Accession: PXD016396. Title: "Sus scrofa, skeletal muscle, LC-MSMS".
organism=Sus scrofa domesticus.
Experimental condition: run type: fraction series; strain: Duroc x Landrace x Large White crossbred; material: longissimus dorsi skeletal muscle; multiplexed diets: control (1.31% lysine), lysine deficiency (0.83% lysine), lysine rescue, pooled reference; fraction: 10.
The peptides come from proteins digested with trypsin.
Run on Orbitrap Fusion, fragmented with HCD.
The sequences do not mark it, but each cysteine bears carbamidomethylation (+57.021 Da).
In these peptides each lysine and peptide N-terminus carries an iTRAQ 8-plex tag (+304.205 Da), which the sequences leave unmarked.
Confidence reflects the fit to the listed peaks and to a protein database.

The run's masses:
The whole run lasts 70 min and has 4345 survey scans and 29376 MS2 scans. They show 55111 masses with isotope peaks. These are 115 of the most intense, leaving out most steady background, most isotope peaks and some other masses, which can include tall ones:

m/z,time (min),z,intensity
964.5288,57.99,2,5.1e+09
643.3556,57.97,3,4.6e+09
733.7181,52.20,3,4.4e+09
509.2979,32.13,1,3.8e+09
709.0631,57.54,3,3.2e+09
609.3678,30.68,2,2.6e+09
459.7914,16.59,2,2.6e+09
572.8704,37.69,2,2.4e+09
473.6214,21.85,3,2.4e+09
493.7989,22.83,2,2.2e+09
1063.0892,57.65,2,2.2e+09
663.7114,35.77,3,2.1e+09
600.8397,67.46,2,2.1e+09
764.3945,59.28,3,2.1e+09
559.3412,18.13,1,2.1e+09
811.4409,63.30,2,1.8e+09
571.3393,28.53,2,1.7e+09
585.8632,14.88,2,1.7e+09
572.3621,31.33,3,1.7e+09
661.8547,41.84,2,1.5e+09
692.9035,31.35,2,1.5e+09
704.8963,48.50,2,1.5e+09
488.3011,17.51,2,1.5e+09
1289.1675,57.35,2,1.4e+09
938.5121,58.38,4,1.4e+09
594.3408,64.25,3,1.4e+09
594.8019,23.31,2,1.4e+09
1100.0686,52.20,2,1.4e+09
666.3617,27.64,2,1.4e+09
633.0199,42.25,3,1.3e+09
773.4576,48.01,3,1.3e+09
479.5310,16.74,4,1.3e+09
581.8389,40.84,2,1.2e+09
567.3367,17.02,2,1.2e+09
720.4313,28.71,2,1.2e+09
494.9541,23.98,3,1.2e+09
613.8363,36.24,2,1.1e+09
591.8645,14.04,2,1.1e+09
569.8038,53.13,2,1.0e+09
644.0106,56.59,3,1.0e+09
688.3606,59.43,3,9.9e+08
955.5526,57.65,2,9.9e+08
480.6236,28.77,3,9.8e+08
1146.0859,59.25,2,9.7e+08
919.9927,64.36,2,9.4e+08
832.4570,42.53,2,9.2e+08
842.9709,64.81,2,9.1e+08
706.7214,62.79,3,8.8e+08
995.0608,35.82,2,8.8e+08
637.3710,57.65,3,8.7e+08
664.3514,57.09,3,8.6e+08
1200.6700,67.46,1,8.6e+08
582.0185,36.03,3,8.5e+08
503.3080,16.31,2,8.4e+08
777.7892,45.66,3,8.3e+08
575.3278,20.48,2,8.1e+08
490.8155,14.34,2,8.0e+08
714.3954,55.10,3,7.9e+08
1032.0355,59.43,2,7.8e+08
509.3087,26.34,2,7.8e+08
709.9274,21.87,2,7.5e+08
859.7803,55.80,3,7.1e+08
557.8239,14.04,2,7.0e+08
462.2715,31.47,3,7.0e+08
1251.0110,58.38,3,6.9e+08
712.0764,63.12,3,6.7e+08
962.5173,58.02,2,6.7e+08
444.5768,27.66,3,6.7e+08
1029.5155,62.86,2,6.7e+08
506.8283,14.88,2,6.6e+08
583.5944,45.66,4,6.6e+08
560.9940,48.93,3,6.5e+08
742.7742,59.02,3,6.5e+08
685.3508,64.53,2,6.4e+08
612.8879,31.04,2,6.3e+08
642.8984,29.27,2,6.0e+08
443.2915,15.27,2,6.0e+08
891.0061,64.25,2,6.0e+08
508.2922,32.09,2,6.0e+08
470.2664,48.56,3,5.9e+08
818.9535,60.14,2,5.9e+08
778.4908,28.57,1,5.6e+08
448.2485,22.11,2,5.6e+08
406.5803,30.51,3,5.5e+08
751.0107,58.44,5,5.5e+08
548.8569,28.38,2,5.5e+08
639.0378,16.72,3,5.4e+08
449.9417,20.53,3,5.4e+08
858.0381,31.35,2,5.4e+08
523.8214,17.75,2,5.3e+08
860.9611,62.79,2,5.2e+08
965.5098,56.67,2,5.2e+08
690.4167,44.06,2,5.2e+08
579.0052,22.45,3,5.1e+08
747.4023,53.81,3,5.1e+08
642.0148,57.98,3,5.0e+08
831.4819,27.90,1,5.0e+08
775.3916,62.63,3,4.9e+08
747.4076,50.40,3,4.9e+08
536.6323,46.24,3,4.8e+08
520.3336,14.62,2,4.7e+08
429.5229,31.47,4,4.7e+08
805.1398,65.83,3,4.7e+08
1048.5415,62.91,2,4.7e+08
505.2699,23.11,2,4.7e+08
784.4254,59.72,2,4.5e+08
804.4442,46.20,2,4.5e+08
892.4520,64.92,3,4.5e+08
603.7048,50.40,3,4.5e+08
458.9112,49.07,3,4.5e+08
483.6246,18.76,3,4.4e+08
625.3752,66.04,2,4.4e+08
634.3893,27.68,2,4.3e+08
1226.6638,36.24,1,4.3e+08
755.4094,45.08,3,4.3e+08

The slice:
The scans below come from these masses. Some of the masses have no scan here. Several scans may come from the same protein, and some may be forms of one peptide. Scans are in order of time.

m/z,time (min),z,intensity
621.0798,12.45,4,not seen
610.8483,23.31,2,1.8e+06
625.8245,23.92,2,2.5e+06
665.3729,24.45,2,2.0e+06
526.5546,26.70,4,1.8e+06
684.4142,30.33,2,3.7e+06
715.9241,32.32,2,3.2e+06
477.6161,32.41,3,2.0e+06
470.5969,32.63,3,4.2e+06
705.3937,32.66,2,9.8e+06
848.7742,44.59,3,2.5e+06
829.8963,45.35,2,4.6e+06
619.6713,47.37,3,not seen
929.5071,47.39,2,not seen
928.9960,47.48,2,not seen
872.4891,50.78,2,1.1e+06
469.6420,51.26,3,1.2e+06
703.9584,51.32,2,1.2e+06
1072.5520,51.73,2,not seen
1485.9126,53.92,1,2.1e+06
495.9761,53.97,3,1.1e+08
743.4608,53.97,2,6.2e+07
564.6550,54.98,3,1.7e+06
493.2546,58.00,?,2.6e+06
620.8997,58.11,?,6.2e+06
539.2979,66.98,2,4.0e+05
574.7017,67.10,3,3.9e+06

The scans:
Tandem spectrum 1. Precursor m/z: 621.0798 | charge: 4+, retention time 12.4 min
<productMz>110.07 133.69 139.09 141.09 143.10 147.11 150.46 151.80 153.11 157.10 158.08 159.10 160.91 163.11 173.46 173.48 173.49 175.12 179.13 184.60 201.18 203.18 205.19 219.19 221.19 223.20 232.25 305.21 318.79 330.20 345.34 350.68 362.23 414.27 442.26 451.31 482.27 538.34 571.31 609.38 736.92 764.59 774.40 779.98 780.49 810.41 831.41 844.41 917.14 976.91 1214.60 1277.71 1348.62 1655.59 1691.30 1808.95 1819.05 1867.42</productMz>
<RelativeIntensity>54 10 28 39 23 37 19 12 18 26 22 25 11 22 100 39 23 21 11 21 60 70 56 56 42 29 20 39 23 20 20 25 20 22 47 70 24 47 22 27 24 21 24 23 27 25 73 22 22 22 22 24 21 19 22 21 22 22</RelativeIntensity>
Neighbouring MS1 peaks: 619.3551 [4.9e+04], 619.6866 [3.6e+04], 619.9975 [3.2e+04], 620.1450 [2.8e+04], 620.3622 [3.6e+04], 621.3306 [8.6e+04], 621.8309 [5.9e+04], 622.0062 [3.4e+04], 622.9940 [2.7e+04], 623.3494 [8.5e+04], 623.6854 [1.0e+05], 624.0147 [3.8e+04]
Ranked matches:
* HEETPGHRPTTNPNASK 99%
Ions assigned: {"110.07": "imm(H)", "305.21": "whole tag", "350.68": "b3(2+)", "414.27": "a1", "442.26": "b1", "451.31": "y1", "538.34": "y2", "571.31": "b2", "609.38": "y3", "774.40": "b11(2+)", "831.41": "b12(2+)"}

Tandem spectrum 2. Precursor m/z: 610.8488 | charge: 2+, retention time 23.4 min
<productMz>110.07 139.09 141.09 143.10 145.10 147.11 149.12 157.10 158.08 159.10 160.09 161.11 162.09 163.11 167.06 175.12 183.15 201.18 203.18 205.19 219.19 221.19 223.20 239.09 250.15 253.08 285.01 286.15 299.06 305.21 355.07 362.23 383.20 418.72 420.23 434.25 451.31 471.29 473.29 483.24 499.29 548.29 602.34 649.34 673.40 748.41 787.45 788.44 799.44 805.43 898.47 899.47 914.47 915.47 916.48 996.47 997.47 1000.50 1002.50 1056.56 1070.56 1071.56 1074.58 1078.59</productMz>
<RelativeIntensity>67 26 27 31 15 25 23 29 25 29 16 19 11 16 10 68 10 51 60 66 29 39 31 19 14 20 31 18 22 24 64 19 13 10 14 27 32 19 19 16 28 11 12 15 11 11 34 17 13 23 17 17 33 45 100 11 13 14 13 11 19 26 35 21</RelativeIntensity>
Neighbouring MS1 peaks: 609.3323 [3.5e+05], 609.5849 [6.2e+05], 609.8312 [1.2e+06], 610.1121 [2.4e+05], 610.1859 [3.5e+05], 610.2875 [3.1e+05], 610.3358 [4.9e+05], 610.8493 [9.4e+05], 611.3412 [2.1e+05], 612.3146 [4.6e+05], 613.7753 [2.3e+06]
Ranked matches:
* ENTVGLQR 90%
Ions assigned: {"175.12": "y1", "286.15": "y2-17", "434.25": "b1", "473.29": "y4", "602.34": "precursor-17(2+)", "649.34": "b3", "673.40": "y6", "748.41": "b4", "787.45": "y7", "805.43": "b5"}

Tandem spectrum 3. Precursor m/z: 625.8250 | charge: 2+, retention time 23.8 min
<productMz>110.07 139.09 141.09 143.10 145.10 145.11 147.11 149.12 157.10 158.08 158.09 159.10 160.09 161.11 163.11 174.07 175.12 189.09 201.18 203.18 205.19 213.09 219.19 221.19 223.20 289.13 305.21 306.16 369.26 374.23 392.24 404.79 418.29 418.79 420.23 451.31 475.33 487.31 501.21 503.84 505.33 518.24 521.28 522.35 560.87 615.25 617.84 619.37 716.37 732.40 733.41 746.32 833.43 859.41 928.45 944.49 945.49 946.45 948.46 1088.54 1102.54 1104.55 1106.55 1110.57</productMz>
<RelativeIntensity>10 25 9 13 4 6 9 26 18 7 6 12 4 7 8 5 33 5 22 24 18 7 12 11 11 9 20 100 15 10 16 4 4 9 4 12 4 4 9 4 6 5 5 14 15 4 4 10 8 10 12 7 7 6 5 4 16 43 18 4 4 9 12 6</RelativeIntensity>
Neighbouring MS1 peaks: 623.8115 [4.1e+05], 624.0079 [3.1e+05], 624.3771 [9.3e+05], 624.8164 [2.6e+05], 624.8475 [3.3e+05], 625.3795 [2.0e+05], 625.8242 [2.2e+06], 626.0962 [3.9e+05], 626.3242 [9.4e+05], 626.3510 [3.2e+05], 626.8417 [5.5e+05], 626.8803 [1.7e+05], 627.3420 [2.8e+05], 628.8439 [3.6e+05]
Ranked matches:
* SINNPDMR 99%
Ions assigned: {"158.09": "y1-17", "175.12": "y1", "289.13": "y2-17", "306.16": "y2", "392.24": "b1", "487.31": "b2-18", "501.21": "y4-17", "505.33": "b2", "518.24": "y4", "615.25": "y5-17", "619.37": "b3", "716.37": "b4-17", "733.41": "b4", "746.32": "y6", "859.41": "y7", "928.45": "b6-17", "945.49": "b6"}

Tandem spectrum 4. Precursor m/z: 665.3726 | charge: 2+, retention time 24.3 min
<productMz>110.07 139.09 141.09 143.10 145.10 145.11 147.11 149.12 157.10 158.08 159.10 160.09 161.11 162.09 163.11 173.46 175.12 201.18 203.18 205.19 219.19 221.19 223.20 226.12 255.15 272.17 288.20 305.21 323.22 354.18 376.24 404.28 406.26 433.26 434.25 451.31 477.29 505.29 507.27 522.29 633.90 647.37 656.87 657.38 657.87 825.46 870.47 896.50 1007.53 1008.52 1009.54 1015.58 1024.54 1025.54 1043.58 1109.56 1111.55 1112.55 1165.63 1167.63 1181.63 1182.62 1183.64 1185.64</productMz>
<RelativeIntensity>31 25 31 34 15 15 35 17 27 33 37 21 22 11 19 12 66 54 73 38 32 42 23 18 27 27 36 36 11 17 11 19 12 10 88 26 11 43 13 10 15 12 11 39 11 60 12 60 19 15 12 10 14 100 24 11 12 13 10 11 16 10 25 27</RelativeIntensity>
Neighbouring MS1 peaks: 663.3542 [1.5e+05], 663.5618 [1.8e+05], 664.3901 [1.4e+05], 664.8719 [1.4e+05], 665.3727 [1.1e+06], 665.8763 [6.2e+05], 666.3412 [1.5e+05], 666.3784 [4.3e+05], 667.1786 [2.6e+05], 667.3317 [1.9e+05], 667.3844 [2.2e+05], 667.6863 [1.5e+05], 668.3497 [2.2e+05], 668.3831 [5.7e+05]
Ranked matches:
* EAPQQSLPR 99%
Ions assigned: {"175.12": "y1", "255.15": "y2-17", "272.17": "y2", "354.18": "internal PQQ", "656.87": "precursor-17(2+)", "825.46": "y7", "896.50": "y8"}

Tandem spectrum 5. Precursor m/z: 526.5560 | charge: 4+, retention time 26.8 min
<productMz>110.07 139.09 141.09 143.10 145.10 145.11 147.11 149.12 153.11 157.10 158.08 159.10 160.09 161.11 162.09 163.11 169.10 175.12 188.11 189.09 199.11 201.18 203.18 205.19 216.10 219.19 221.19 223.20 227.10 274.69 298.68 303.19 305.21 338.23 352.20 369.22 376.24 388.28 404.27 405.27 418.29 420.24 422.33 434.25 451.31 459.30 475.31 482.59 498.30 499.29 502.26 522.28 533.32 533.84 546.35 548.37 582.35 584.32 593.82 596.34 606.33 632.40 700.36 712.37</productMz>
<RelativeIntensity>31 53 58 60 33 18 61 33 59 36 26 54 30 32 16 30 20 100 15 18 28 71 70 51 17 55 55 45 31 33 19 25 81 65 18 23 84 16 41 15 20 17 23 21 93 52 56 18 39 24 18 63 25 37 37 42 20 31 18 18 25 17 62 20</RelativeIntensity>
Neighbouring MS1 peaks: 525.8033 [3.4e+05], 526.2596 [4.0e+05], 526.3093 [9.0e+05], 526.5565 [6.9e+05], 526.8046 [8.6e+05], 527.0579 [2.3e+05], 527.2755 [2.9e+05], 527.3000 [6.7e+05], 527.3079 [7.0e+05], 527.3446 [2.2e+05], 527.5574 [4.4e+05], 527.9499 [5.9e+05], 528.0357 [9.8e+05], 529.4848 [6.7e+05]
Ranked matches:
* VETKPEVQSQPPR 90%
Ions assigned: {"175.12": "y1", "352.20": "y3-17", "369.22": "y3", "533.32": "b2", "533.84": "b4(2+)", "584.32": "y5", "712.37": "y6"}

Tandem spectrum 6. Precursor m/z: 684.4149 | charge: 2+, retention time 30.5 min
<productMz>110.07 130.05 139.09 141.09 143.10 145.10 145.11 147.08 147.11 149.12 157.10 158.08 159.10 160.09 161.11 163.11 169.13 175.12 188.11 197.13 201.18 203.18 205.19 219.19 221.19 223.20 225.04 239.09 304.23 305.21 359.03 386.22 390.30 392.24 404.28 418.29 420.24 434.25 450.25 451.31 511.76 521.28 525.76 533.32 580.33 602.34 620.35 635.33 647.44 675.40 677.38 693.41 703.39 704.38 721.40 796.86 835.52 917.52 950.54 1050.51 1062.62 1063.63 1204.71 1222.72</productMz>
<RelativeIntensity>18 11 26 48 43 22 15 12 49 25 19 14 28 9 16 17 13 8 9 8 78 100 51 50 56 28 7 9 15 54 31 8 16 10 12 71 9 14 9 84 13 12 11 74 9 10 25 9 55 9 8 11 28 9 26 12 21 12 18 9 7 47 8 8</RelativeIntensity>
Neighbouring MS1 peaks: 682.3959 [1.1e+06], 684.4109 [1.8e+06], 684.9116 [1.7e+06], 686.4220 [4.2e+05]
Ranked matches:
* IDSTPVK 98%
Ions assigned: {"390.30": "a1", "418.29": "b1", "451.31": "y1", "533.32": "b2", "602.34": "b3-18", "620.35": "b3", "647.44": "y3", "675.40": "precursor-18(2+)", "693.41": "a4", "703.39": "b4-18", "721.40": "b4", "835.52": "y5", "917.52": "b6", "950.54": "y6"}

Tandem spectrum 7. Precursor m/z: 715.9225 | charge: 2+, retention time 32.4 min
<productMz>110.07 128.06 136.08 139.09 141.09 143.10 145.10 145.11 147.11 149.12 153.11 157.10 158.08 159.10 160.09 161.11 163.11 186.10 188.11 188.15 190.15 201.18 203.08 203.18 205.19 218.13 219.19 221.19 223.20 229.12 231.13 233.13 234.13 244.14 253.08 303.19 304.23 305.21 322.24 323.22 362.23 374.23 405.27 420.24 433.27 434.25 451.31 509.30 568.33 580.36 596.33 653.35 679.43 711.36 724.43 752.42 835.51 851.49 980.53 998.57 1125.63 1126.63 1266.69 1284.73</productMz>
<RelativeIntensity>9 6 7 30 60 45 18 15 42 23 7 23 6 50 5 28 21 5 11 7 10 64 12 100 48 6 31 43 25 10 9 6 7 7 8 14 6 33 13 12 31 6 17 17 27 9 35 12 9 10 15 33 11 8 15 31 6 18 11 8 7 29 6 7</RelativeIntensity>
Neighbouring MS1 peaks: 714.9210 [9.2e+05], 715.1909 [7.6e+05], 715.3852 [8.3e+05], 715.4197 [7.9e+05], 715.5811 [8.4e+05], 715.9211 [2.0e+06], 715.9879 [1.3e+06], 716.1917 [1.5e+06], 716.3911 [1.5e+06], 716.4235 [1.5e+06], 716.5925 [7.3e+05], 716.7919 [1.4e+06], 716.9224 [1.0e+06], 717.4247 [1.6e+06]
Ranked matches:
* GAYGVVEK 99%
Ions assigned: {"136.08": "imm(Y)", "362.23": "b1", "405.27": "a2", "433.27": "b2", "451.31": "y1", "568.33": "a3", "580.36": "y2", "596.33": "b3", "653.35": "b4", "679.43": "y3", "724.43": "a5", "752.42": "b5", "835.51": "y5", "851.49": "b6", "980.53": "b7", "998.57": "y6"}

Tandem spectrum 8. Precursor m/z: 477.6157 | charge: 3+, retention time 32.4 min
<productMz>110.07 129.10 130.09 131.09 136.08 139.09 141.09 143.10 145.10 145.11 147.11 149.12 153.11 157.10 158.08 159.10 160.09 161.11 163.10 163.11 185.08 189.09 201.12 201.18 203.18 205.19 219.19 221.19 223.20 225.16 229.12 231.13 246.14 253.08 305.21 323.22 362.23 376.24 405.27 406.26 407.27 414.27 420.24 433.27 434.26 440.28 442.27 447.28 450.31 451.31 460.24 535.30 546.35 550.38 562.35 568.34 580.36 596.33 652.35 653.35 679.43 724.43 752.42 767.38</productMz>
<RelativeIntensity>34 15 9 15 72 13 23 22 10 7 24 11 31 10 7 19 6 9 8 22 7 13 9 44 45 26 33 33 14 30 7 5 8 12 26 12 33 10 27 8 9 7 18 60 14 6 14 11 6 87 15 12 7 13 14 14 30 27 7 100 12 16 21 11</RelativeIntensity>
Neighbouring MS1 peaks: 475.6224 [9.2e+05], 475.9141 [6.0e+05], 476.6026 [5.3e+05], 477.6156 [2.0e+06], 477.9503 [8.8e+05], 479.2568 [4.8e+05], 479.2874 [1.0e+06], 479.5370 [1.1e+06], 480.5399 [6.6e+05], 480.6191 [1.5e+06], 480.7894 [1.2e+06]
The same neutral mass as scan 7, at another charge and at about the same time. The peaks in common include scan 7's b1, b2, b3, b4, b5, y1, y2 and y3.
Ranked matches:
* GAYGVVEK 99%
Ions assigned: {"136.08": "imm(Y)", "305.21": "whole tag", "362.23": "b1", "405.27": "a2", "433.27": "b2", "451.31": "y1", "562.35": "y2-18", "568.34": "a3", "580.36": "y2", "596.33": "b3", "653.35": "b4", "679.43": "y3", "724.43": "a5", "752.42": "b5"}

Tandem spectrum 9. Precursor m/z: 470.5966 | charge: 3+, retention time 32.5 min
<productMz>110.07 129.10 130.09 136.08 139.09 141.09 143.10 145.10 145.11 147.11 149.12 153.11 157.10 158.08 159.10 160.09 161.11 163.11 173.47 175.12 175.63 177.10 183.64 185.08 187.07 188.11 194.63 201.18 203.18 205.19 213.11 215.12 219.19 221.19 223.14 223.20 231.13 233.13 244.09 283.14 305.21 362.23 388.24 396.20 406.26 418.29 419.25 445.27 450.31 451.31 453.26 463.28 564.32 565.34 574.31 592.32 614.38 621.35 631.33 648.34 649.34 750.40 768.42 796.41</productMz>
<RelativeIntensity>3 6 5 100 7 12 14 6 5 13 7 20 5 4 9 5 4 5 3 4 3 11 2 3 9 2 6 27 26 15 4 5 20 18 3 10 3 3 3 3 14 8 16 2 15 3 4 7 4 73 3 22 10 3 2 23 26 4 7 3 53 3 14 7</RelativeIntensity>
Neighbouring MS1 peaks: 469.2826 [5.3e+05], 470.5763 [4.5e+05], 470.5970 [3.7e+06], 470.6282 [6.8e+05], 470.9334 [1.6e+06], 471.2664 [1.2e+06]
Ranked matches:
* TGEGFYK 99%
Ions assigned: {"136.08": "imm(Y)", "187.07": "internal GE", "244.09": "internal GEG", "305.21": "whole tag", "406.26": "b1", "445.27": "b2-18", "451.31": "y1", "463.28": "b2", "564.32": "a3", "574.31": "b3-18", "592.32": "b3", "614.38": "y2", "621.35": "a4", "631.33": "b4-18", "649.34": "b4", "768.42": "a5", "796.41": "b5"}

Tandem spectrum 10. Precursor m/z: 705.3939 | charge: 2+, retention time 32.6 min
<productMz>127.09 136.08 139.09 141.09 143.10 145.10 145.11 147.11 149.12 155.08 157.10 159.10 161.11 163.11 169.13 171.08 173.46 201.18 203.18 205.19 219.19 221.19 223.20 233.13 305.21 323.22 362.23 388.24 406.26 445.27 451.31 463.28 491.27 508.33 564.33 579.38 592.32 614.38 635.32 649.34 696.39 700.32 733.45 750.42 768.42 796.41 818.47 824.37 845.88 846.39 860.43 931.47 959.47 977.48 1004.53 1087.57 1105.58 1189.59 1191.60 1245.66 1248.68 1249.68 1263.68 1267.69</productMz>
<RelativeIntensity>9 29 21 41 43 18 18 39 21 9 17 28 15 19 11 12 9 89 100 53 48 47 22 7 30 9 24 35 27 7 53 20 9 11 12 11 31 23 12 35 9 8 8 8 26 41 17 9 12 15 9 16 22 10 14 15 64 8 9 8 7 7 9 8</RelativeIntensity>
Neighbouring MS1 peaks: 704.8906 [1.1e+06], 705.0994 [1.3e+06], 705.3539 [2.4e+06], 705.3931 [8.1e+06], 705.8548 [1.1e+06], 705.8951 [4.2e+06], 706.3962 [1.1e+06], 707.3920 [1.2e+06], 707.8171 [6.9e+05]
Same neutral mass as scan 9, in a different charge state and at about the same time. Shared peaks include that scan's b1, b2, b3, b4, b5, y1 and y2.
Ranked matches:
* TGEGFYK 99%
Ions assigned: {"136.08": "imm(Y)", "406.26": "b1", "445.27": "b2-18", "451.31": "y1", "463.28": "b2", "564.33": "a3", "592.32": "b3", "614.38": "y2", "649.34": "b4", "696.39": "precursor-18(2+)", "768.42": "a5", "796.41": "b5", "818.47": "y4", "959.47": "b6", "1004.53": "y6"}

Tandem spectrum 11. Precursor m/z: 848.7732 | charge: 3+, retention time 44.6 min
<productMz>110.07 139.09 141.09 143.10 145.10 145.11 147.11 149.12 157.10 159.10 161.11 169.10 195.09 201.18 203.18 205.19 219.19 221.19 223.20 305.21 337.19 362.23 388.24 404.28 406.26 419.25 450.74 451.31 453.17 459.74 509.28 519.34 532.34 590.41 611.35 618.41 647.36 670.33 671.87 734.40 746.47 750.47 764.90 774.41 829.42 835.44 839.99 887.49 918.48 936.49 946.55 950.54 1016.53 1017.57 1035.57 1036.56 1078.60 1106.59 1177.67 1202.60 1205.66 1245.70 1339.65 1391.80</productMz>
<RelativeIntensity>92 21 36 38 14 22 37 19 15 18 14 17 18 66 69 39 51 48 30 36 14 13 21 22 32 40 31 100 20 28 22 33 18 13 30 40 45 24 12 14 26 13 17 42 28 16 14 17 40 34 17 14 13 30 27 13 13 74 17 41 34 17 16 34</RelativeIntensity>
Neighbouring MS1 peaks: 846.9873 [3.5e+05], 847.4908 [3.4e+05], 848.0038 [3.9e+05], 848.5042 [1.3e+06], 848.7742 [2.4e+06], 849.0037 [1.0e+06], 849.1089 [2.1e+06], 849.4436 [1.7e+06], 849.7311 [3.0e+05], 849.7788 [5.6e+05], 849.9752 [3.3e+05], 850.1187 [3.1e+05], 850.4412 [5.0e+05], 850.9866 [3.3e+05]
Ranked matches:
* NLDSTTVAVHGEEIYCK 99%
Ions assigned: {"110.07": "imm(H)", "195.09": "internal HG", "419.25": "b1", "451.31": "y1", "453.17": "internal HGEE", "532.34": "b2", "611.35": "y2", "647.36": "b3", "670.33": "y8(2+)", "671.87": "b10(2+)", "734.40": "b4", "764.90": "b12(2+)", "774.41": "y3", "829.42": "b13(2+)", "835.44": "b5", "887.49": "y4", "918.48": "b6-18", "936.49": "b6", "1016.53": "y5", "1078.60": "a8", "1106.59": "b8", "1177.67": "a9", "1202.60": "y7", "1205.66": "b9", "1339.65": "y8"}

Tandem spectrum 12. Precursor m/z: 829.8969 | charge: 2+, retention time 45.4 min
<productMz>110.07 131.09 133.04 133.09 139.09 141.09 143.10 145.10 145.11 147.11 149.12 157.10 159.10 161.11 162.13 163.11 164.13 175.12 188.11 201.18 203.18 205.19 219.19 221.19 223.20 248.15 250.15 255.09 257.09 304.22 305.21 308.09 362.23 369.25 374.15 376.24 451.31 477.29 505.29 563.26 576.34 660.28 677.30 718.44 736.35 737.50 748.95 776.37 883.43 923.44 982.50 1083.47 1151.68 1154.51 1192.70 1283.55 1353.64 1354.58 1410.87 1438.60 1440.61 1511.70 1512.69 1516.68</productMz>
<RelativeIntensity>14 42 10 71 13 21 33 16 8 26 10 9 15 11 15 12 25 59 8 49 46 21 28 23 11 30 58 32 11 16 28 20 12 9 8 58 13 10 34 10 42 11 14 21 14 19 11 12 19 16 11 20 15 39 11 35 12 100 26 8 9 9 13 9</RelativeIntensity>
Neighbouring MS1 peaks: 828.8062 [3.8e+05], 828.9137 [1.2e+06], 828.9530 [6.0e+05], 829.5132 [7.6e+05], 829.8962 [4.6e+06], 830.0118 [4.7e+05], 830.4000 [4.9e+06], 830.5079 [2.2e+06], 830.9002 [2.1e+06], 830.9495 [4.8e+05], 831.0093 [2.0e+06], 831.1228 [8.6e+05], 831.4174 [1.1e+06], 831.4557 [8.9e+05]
Ranked matches:
* AEACFVNCVER 99%
Ions assigned: {"133.04": "imm(C(cam))", "175.12": "y1", "374.15": "internal VNC", "376.24": "b1", "477.29": "a2", "505.29": "b2", "563.26": "y4", "660.28": "y5-17", "677.30": "y5", "736.35": "b4", "776.37": "y6", "883.43": "b5", "923.44": "y7", "982.50": "b6", "1083.47": "y8", "1154.51": "y9", "1283.55": "y10"}

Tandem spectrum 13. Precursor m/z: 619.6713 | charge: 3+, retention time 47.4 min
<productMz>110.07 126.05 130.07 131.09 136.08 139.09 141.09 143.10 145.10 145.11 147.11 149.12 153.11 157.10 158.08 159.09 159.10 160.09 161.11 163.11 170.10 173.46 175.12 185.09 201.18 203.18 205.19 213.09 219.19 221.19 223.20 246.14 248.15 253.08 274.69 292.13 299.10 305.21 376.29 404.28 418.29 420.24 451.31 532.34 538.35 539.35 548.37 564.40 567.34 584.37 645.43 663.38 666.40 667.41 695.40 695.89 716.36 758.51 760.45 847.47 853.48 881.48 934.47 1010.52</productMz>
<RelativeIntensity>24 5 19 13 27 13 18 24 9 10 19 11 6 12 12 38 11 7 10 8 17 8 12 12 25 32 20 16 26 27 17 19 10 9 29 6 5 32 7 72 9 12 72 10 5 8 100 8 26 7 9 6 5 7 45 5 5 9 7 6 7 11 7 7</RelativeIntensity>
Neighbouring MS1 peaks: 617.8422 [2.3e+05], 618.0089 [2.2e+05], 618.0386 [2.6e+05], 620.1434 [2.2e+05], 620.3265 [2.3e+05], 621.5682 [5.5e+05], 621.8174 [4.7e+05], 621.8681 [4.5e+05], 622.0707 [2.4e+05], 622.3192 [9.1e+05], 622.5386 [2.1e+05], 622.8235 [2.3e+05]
Ranked matches:
* VYQWESPDPK 99%
Ions assigned: {"136.08": "imm(Y)", "157.10": "internal SP-28", "159.09": "imm(W)", "185.09": "internal SP", "213.09": "internal PD", "274.69": "y2(2+)", "292.13": "internal YQ", "376.29": "a1", "404.28": "b1", "451.31": "y1", "539.35": "a2", "548.37": "y2", "567.34": "b2", "667.41": "a3", "695.40": "b3", "760.45": "y4", "847.47": "y5", "853.48": "a4", "881.48": "b4", "1010.52": "b5"}

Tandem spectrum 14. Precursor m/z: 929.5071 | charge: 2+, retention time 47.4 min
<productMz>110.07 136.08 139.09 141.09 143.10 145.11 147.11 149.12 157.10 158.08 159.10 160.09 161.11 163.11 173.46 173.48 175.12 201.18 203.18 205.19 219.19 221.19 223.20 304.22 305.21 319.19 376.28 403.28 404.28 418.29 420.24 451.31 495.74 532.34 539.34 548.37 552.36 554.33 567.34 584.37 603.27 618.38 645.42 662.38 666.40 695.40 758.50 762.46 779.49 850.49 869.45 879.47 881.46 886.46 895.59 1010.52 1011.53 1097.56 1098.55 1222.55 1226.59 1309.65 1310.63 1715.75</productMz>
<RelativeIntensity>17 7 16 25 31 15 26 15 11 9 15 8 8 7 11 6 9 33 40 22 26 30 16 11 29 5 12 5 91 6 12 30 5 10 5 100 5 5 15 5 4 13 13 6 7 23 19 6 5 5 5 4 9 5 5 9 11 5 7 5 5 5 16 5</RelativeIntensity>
Ranked matches:
* VYQWESPDPK via the M+1 peak 99%
Ions assigned: {"136.08": "imm(Y)", "376.28": "a1", "404.28": "b1", "451.31": "y1", "539.34": "a2", "548.37": "y2", "567.34": "b2", "695.40": "b3", "1010.52": "b5", "1011.53": "b5+i", "1097.56": "b6", "1309.65": "b8"}

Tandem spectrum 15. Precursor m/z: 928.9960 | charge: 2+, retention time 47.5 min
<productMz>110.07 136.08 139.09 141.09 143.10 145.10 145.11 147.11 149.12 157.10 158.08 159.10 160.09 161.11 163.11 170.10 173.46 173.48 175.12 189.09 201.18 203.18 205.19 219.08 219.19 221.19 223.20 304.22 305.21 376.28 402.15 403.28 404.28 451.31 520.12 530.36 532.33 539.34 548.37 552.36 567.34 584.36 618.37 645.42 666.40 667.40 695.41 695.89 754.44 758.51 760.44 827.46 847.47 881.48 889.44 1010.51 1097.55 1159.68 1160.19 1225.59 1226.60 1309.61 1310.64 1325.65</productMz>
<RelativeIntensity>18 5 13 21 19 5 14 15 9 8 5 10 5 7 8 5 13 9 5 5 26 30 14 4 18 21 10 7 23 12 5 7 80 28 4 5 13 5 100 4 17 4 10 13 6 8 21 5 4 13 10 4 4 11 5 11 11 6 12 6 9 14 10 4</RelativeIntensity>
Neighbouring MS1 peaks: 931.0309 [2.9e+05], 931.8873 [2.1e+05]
The same neutral mass as scan 13, at another charge and at about the same time. Shared peaks include scan 13's b2, b3, b4, b5, y1, y2, y4 and y5.
Ranked matches:
* VYQWESPDPK 99%
Ions assigned: {"136.08": "imm(Y)", "305.21": "whole tag", "376.28": "a1", "404.28": "b1", "451.31": "y1", "530.36": "y2-18", "539.34": "a2", "548.37": "y2", "567.34": "b2", "667.40": "a3", "695.41": "b3", "760.44": "y4", "847.47": "y5", "881.48": "b4", "1010.51": "b5", "1097.55": "b6", "1309.61": "b8"}

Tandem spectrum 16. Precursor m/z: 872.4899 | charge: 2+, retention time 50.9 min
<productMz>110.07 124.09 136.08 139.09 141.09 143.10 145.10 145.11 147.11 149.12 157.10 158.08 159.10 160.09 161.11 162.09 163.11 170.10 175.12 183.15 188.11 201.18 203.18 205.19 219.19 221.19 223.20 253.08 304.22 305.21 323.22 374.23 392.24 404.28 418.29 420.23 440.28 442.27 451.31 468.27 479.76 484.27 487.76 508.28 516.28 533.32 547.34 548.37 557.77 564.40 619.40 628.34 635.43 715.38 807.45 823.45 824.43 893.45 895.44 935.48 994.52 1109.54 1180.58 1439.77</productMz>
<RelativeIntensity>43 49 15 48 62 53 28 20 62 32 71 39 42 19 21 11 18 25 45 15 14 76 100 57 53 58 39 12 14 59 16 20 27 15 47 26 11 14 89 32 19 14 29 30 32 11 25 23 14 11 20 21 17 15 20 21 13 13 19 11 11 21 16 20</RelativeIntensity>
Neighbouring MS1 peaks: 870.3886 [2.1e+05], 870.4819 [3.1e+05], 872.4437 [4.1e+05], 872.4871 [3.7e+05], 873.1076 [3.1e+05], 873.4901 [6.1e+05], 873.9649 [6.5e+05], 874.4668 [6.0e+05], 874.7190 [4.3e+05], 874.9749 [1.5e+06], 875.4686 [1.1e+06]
Ranked matches:
* SLTCEVDALK 85%
* something unlisted 15%
Ions assigned: {"392.24": "b1", "451.31": "y1", "564.40": "y2", "635.43": "y3", "895.44": "b5", "994.52": "b6", "1109.54": "b7", "1180.58": "b8"}

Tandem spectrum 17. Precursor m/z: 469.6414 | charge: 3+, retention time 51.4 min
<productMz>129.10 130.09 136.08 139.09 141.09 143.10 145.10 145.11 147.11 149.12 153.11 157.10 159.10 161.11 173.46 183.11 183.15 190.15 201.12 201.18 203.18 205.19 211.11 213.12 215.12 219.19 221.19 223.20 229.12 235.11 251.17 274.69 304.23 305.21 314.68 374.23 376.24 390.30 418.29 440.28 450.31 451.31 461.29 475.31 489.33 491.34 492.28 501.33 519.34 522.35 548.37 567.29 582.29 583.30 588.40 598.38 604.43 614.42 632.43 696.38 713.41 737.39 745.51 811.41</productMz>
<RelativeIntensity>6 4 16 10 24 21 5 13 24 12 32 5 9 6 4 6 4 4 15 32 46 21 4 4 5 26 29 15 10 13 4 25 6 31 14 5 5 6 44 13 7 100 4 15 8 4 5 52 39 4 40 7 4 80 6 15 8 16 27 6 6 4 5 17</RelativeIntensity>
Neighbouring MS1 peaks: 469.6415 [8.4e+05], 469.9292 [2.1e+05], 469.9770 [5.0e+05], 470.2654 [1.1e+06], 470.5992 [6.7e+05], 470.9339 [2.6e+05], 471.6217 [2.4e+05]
Ranked matches:
* LTLLNPK 98%
Ions assigned: {"274.69": "y2(2+)", "305.21": "whole tag", "390.30": "a1", "418.29": "b1", "451.31": "y1", "491.34": "a2", "501.33": "b2-18", "519.34": "b2", "548.37": "y2", "604.43": "a3", "614.42": "b3-18", "632.43": "b3", "745.51": "b4"}

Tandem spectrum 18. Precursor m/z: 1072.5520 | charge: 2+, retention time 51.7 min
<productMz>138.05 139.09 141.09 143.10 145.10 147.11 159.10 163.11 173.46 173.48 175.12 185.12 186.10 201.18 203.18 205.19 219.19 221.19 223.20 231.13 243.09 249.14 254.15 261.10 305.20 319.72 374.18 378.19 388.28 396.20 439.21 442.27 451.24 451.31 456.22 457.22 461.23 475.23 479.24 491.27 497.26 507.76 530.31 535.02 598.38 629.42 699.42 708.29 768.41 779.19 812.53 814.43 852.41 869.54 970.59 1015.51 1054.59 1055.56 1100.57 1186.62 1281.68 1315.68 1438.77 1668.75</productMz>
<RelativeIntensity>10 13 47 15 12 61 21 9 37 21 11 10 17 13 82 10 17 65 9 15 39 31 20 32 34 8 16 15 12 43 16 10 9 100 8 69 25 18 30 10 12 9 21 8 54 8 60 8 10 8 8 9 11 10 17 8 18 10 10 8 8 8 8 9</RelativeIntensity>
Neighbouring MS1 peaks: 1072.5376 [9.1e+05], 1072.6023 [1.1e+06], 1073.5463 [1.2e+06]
Ranked matches: no confident match

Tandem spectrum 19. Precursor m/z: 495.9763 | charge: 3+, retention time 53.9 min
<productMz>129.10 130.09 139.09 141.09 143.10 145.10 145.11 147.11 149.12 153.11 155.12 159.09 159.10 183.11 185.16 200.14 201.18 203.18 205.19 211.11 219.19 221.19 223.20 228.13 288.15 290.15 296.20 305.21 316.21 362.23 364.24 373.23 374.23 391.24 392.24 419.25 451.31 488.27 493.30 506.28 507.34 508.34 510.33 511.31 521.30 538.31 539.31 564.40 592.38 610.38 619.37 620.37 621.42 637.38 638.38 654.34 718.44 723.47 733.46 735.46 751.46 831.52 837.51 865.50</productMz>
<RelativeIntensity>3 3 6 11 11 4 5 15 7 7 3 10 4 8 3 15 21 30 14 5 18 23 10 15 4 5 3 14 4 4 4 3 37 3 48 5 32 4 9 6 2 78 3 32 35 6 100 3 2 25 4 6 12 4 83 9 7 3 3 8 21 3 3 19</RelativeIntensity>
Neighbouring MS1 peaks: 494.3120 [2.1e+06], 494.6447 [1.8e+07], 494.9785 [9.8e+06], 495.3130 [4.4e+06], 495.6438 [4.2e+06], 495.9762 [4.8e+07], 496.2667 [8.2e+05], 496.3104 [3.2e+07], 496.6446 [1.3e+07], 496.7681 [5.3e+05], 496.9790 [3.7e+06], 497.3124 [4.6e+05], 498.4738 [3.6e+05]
Ranked matches:
* SFVLNLGK 99%
Ions assigned: {"200.14": "internal LN-28", "228.13": "internal LN", "364.24": "a1", "392.24": "b1", "451.31": "y1", "508.34": "y2", "511.31": "a2", "521.30": "b2-18", "539.31": "b2", "610.38": "a3", "620.37": "b3-18", "621.42": "y3", "638.38": "b3", "718.44": "y4-17", "723.47": "a4", "733.46": "b4-18", "735.46": "y4", "751.46": "b4", "831.52": "y5-17", "837.51": "a5", "865.50": "b5"}

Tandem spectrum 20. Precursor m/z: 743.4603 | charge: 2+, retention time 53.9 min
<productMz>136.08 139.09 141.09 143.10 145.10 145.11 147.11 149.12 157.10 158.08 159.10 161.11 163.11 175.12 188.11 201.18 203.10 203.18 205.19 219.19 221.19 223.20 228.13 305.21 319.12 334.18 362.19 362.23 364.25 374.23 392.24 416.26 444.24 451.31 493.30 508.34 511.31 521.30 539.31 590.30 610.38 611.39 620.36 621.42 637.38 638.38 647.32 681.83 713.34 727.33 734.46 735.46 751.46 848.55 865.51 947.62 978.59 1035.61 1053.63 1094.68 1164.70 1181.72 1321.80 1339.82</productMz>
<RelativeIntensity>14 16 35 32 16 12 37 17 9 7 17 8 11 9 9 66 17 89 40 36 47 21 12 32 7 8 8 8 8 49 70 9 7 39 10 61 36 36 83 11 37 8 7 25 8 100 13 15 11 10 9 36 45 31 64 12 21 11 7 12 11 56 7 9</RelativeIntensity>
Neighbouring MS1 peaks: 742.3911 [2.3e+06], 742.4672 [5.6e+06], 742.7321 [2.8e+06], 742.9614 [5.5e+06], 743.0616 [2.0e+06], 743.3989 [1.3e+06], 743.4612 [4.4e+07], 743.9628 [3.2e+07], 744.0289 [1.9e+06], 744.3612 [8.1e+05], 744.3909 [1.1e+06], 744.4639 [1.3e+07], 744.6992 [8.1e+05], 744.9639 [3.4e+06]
Same neutral mass as scan 19, at another charge and at about the same time. The peaks in common include that scan's b2, b3, b4, b5, y1, y2, y3 and y4.
Ranked matches:
* SFVLNLGK 99%
Ions assigned: {"228.13": "internal LN", "364.25": "a1", "392.24": "b1", "416.26": "y5-17(2+)", "451.31": "y1", "508.34": "y2", "511.31": "a2", "521.30": "b2-18", "539.31": "b2", "610.38": "a3", "620.36": "b3-18", "621.42": "y3", "638.38": "b3", "734.46": "precursor-18(2+)", "735.46": "y4", "751.46": "b4", "848.55": "y5", "865.51": "b5", "947.62": "y6", "978.59": "b6", "1035.61": "b7", "1094.68": "y7"}

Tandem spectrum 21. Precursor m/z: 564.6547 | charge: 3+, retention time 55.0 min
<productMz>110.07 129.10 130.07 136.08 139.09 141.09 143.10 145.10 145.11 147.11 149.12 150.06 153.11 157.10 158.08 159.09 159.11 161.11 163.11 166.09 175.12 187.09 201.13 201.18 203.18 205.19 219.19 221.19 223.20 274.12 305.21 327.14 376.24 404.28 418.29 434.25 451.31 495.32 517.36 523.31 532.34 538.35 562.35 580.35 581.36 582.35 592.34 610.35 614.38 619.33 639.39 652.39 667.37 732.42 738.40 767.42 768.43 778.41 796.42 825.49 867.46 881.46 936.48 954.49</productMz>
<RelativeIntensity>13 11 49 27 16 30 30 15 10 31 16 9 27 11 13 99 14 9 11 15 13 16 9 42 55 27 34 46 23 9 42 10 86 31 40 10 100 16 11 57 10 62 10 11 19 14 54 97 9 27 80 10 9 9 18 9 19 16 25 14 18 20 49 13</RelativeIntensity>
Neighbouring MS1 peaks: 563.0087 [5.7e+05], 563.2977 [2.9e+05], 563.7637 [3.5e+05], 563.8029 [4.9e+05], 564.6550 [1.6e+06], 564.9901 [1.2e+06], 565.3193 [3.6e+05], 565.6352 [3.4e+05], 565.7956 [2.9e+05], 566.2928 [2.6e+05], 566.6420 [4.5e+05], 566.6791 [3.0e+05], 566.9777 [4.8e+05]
Ranked matches:
* AFSWASVTSK 99%
Ions assigned: {"159.09": "imm(W)", "305.21": "whole tag", "376.24": "b1", "451.31": "y1", "495.32": "a2", "523.31": "b2", "538.35": "y2", "582.35": "a3", "592.34": "b3-18", "610.35": "b3", "639.39": "y3", "768.43": "a4", "778.41": "b4-18", "796.42": "b4", "825.49": "y5", "867.46": "b5", "936.48": "b6-18", "954.49": "b6"}

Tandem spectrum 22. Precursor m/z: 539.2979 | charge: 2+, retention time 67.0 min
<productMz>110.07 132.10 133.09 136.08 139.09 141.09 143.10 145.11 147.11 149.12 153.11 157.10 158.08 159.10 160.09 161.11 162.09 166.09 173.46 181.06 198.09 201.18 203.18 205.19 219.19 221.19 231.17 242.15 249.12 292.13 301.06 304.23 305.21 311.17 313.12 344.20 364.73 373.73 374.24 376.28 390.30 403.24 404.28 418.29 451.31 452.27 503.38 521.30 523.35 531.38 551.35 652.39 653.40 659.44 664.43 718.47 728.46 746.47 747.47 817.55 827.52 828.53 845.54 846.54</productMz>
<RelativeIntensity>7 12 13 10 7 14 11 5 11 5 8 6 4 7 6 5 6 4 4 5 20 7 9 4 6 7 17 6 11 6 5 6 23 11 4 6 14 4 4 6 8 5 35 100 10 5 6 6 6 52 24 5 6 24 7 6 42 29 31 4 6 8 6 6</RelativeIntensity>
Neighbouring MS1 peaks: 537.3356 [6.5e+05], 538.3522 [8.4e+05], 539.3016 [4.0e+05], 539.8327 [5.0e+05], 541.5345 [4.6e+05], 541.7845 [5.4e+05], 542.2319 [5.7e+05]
Ranked matches: no peptide assigned

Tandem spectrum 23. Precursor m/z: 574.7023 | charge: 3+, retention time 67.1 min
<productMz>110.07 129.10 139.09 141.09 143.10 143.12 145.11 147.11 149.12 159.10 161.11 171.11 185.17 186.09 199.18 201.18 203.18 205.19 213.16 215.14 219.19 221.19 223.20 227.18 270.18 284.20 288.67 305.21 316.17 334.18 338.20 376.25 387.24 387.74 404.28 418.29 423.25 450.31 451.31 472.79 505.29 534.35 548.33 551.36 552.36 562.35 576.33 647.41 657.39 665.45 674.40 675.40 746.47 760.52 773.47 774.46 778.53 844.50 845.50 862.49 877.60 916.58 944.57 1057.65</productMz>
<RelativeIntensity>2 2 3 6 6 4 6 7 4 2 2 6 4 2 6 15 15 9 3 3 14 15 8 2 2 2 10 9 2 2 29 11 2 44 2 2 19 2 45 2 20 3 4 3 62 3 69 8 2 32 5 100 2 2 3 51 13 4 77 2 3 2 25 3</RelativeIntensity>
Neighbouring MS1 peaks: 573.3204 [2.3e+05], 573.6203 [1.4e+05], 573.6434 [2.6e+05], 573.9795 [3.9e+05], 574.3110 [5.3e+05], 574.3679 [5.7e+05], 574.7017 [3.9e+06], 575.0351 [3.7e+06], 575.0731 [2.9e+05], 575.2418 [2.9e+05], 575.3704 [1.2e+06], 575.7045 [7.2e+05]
Ranked matches:
* AEAVVAVLLTK 99%
Ions assigned: {"143.12": "internal AV-28", "171.11": "internal AV", "185.17": "internal VL-28", "199.18": "internal LL-28", "213.16": "internal VL", "215.14": "internal LT", "227.18": "internal LL", "284.20": "internal AVL", "305.21": "whole tag", "376.25": "b1", "451.31": "y1", "505.29": "b2", "534.35": "y2-18", "548.33": "a3", "552.36": "y2", "576.33": "b3", "657.39": "b4-18", "665.45": "y3", "675.40": "b4", "746.47": "a5", "760.52": "y4-18", "774.46": "b5", "778.53": "y4", "845.50": "b6", "877.60": "y5", "916.58": "a7", "944.57": "b7", "1057.65": "b8"}

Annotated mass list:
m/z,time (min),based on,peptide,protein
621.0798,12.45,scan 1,HEETPGHRPTTNPNASK,CSRP1
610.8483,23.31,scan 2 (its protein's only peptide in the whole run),ENTVGLQR,PMPCA (rests on one peptide)
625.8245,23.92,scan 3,SINNPDMR,ACLY
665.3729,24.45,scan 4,EAPQQSLPR,Fatty acid synthase (A0A4X1U8L3)
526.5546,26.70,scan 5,VETKPEVQSQPPR,G3BP2
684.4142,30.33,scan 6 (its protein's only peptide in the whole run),IDSTPVK,RAB1B (rests on one peptide)
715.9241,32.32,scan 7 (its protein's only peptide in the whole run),GAYGVVEK,MAP2K6 (rests on one peptide)
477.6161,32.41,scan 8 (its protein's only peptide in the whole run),GAYGVVEK,MAP2K6 (rests on one peptide)
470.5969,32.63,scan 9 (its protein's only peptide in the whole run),TGEGFYK,HADH (rests on one peptide)
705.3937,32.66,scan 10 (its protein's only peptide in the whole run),TGEGFYK,HADH (rests on one peptide)
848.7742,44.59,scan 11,NLDSTTVAVHGEEIYCK,CSRP1
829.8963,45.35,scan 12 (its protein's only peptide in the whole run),AEACFVNCVER,TIMM8A (rests on one peptide)
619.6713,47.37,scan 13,VYQWESPDPK,Fatty acid synthase (A0A4X1U8L3)
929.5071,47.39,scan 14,VYQWESPDPK via the M+1 peak,Fatty acid synthase (A0A4X1U8L3)
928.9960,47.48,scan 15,VYQWESPDPK,Fatty acid synthase (A0A4X1U8L3)
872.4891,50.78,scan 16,SLTCEVDALK,VIM
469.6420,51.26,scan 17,LTLLNPK,ACLY
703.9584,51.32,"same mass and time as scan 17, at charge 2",LTLLNPK,ACLY
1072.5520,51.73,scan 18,no label,-
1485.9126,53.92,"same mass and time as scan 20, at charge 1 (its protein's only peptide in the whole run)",SFVLNLGK,LGALS1 (rests on one peptide)
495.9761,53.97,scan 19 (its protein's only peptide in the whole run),SFVLNLGK,LGALS1 (rests on one peptide)
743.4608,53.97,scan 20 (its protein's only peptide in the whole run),SFVLNLGK,LGALS1 (rests on one peptide)
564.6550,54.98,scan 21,AFSWASVTSK,G3BP2
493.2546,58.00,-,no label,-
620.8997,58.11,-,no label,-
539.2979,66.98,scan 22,no label,-
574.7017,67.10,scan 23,AEAVVAVLLTK,Fatty acid synthase (A0A4X1U8L3)

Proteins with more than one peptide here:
- Scans 1 and 11: 2 peptides of Cysteine and glycine-rich protein 1 (CSRP1, A0A8D0PXJ1). These scans cover residues 197-213 and 246-262 of its 347 residues.
- Scans 3 and 17: 2 peptides of ATP-citrate synthase (ACLY, A0A0B8RW53). These scans cover residues 266-272 and 979-986 of its 1101 residues.
- Scans 4, 13, 14, 15 and 23: 3 peptides of Fatty acid synthase (A0A4X1U8L3). These scans cover residues 225-235, 987-996 and 1202-1210 of its 2540 residues.
- Scans 5 and 21: 2 peptides of Ras GTPase-activating protein-binding protein 2 (G3BP2, A0A4X1T382). These scans cover residues 242-251 and 277-289 of its 481 residues.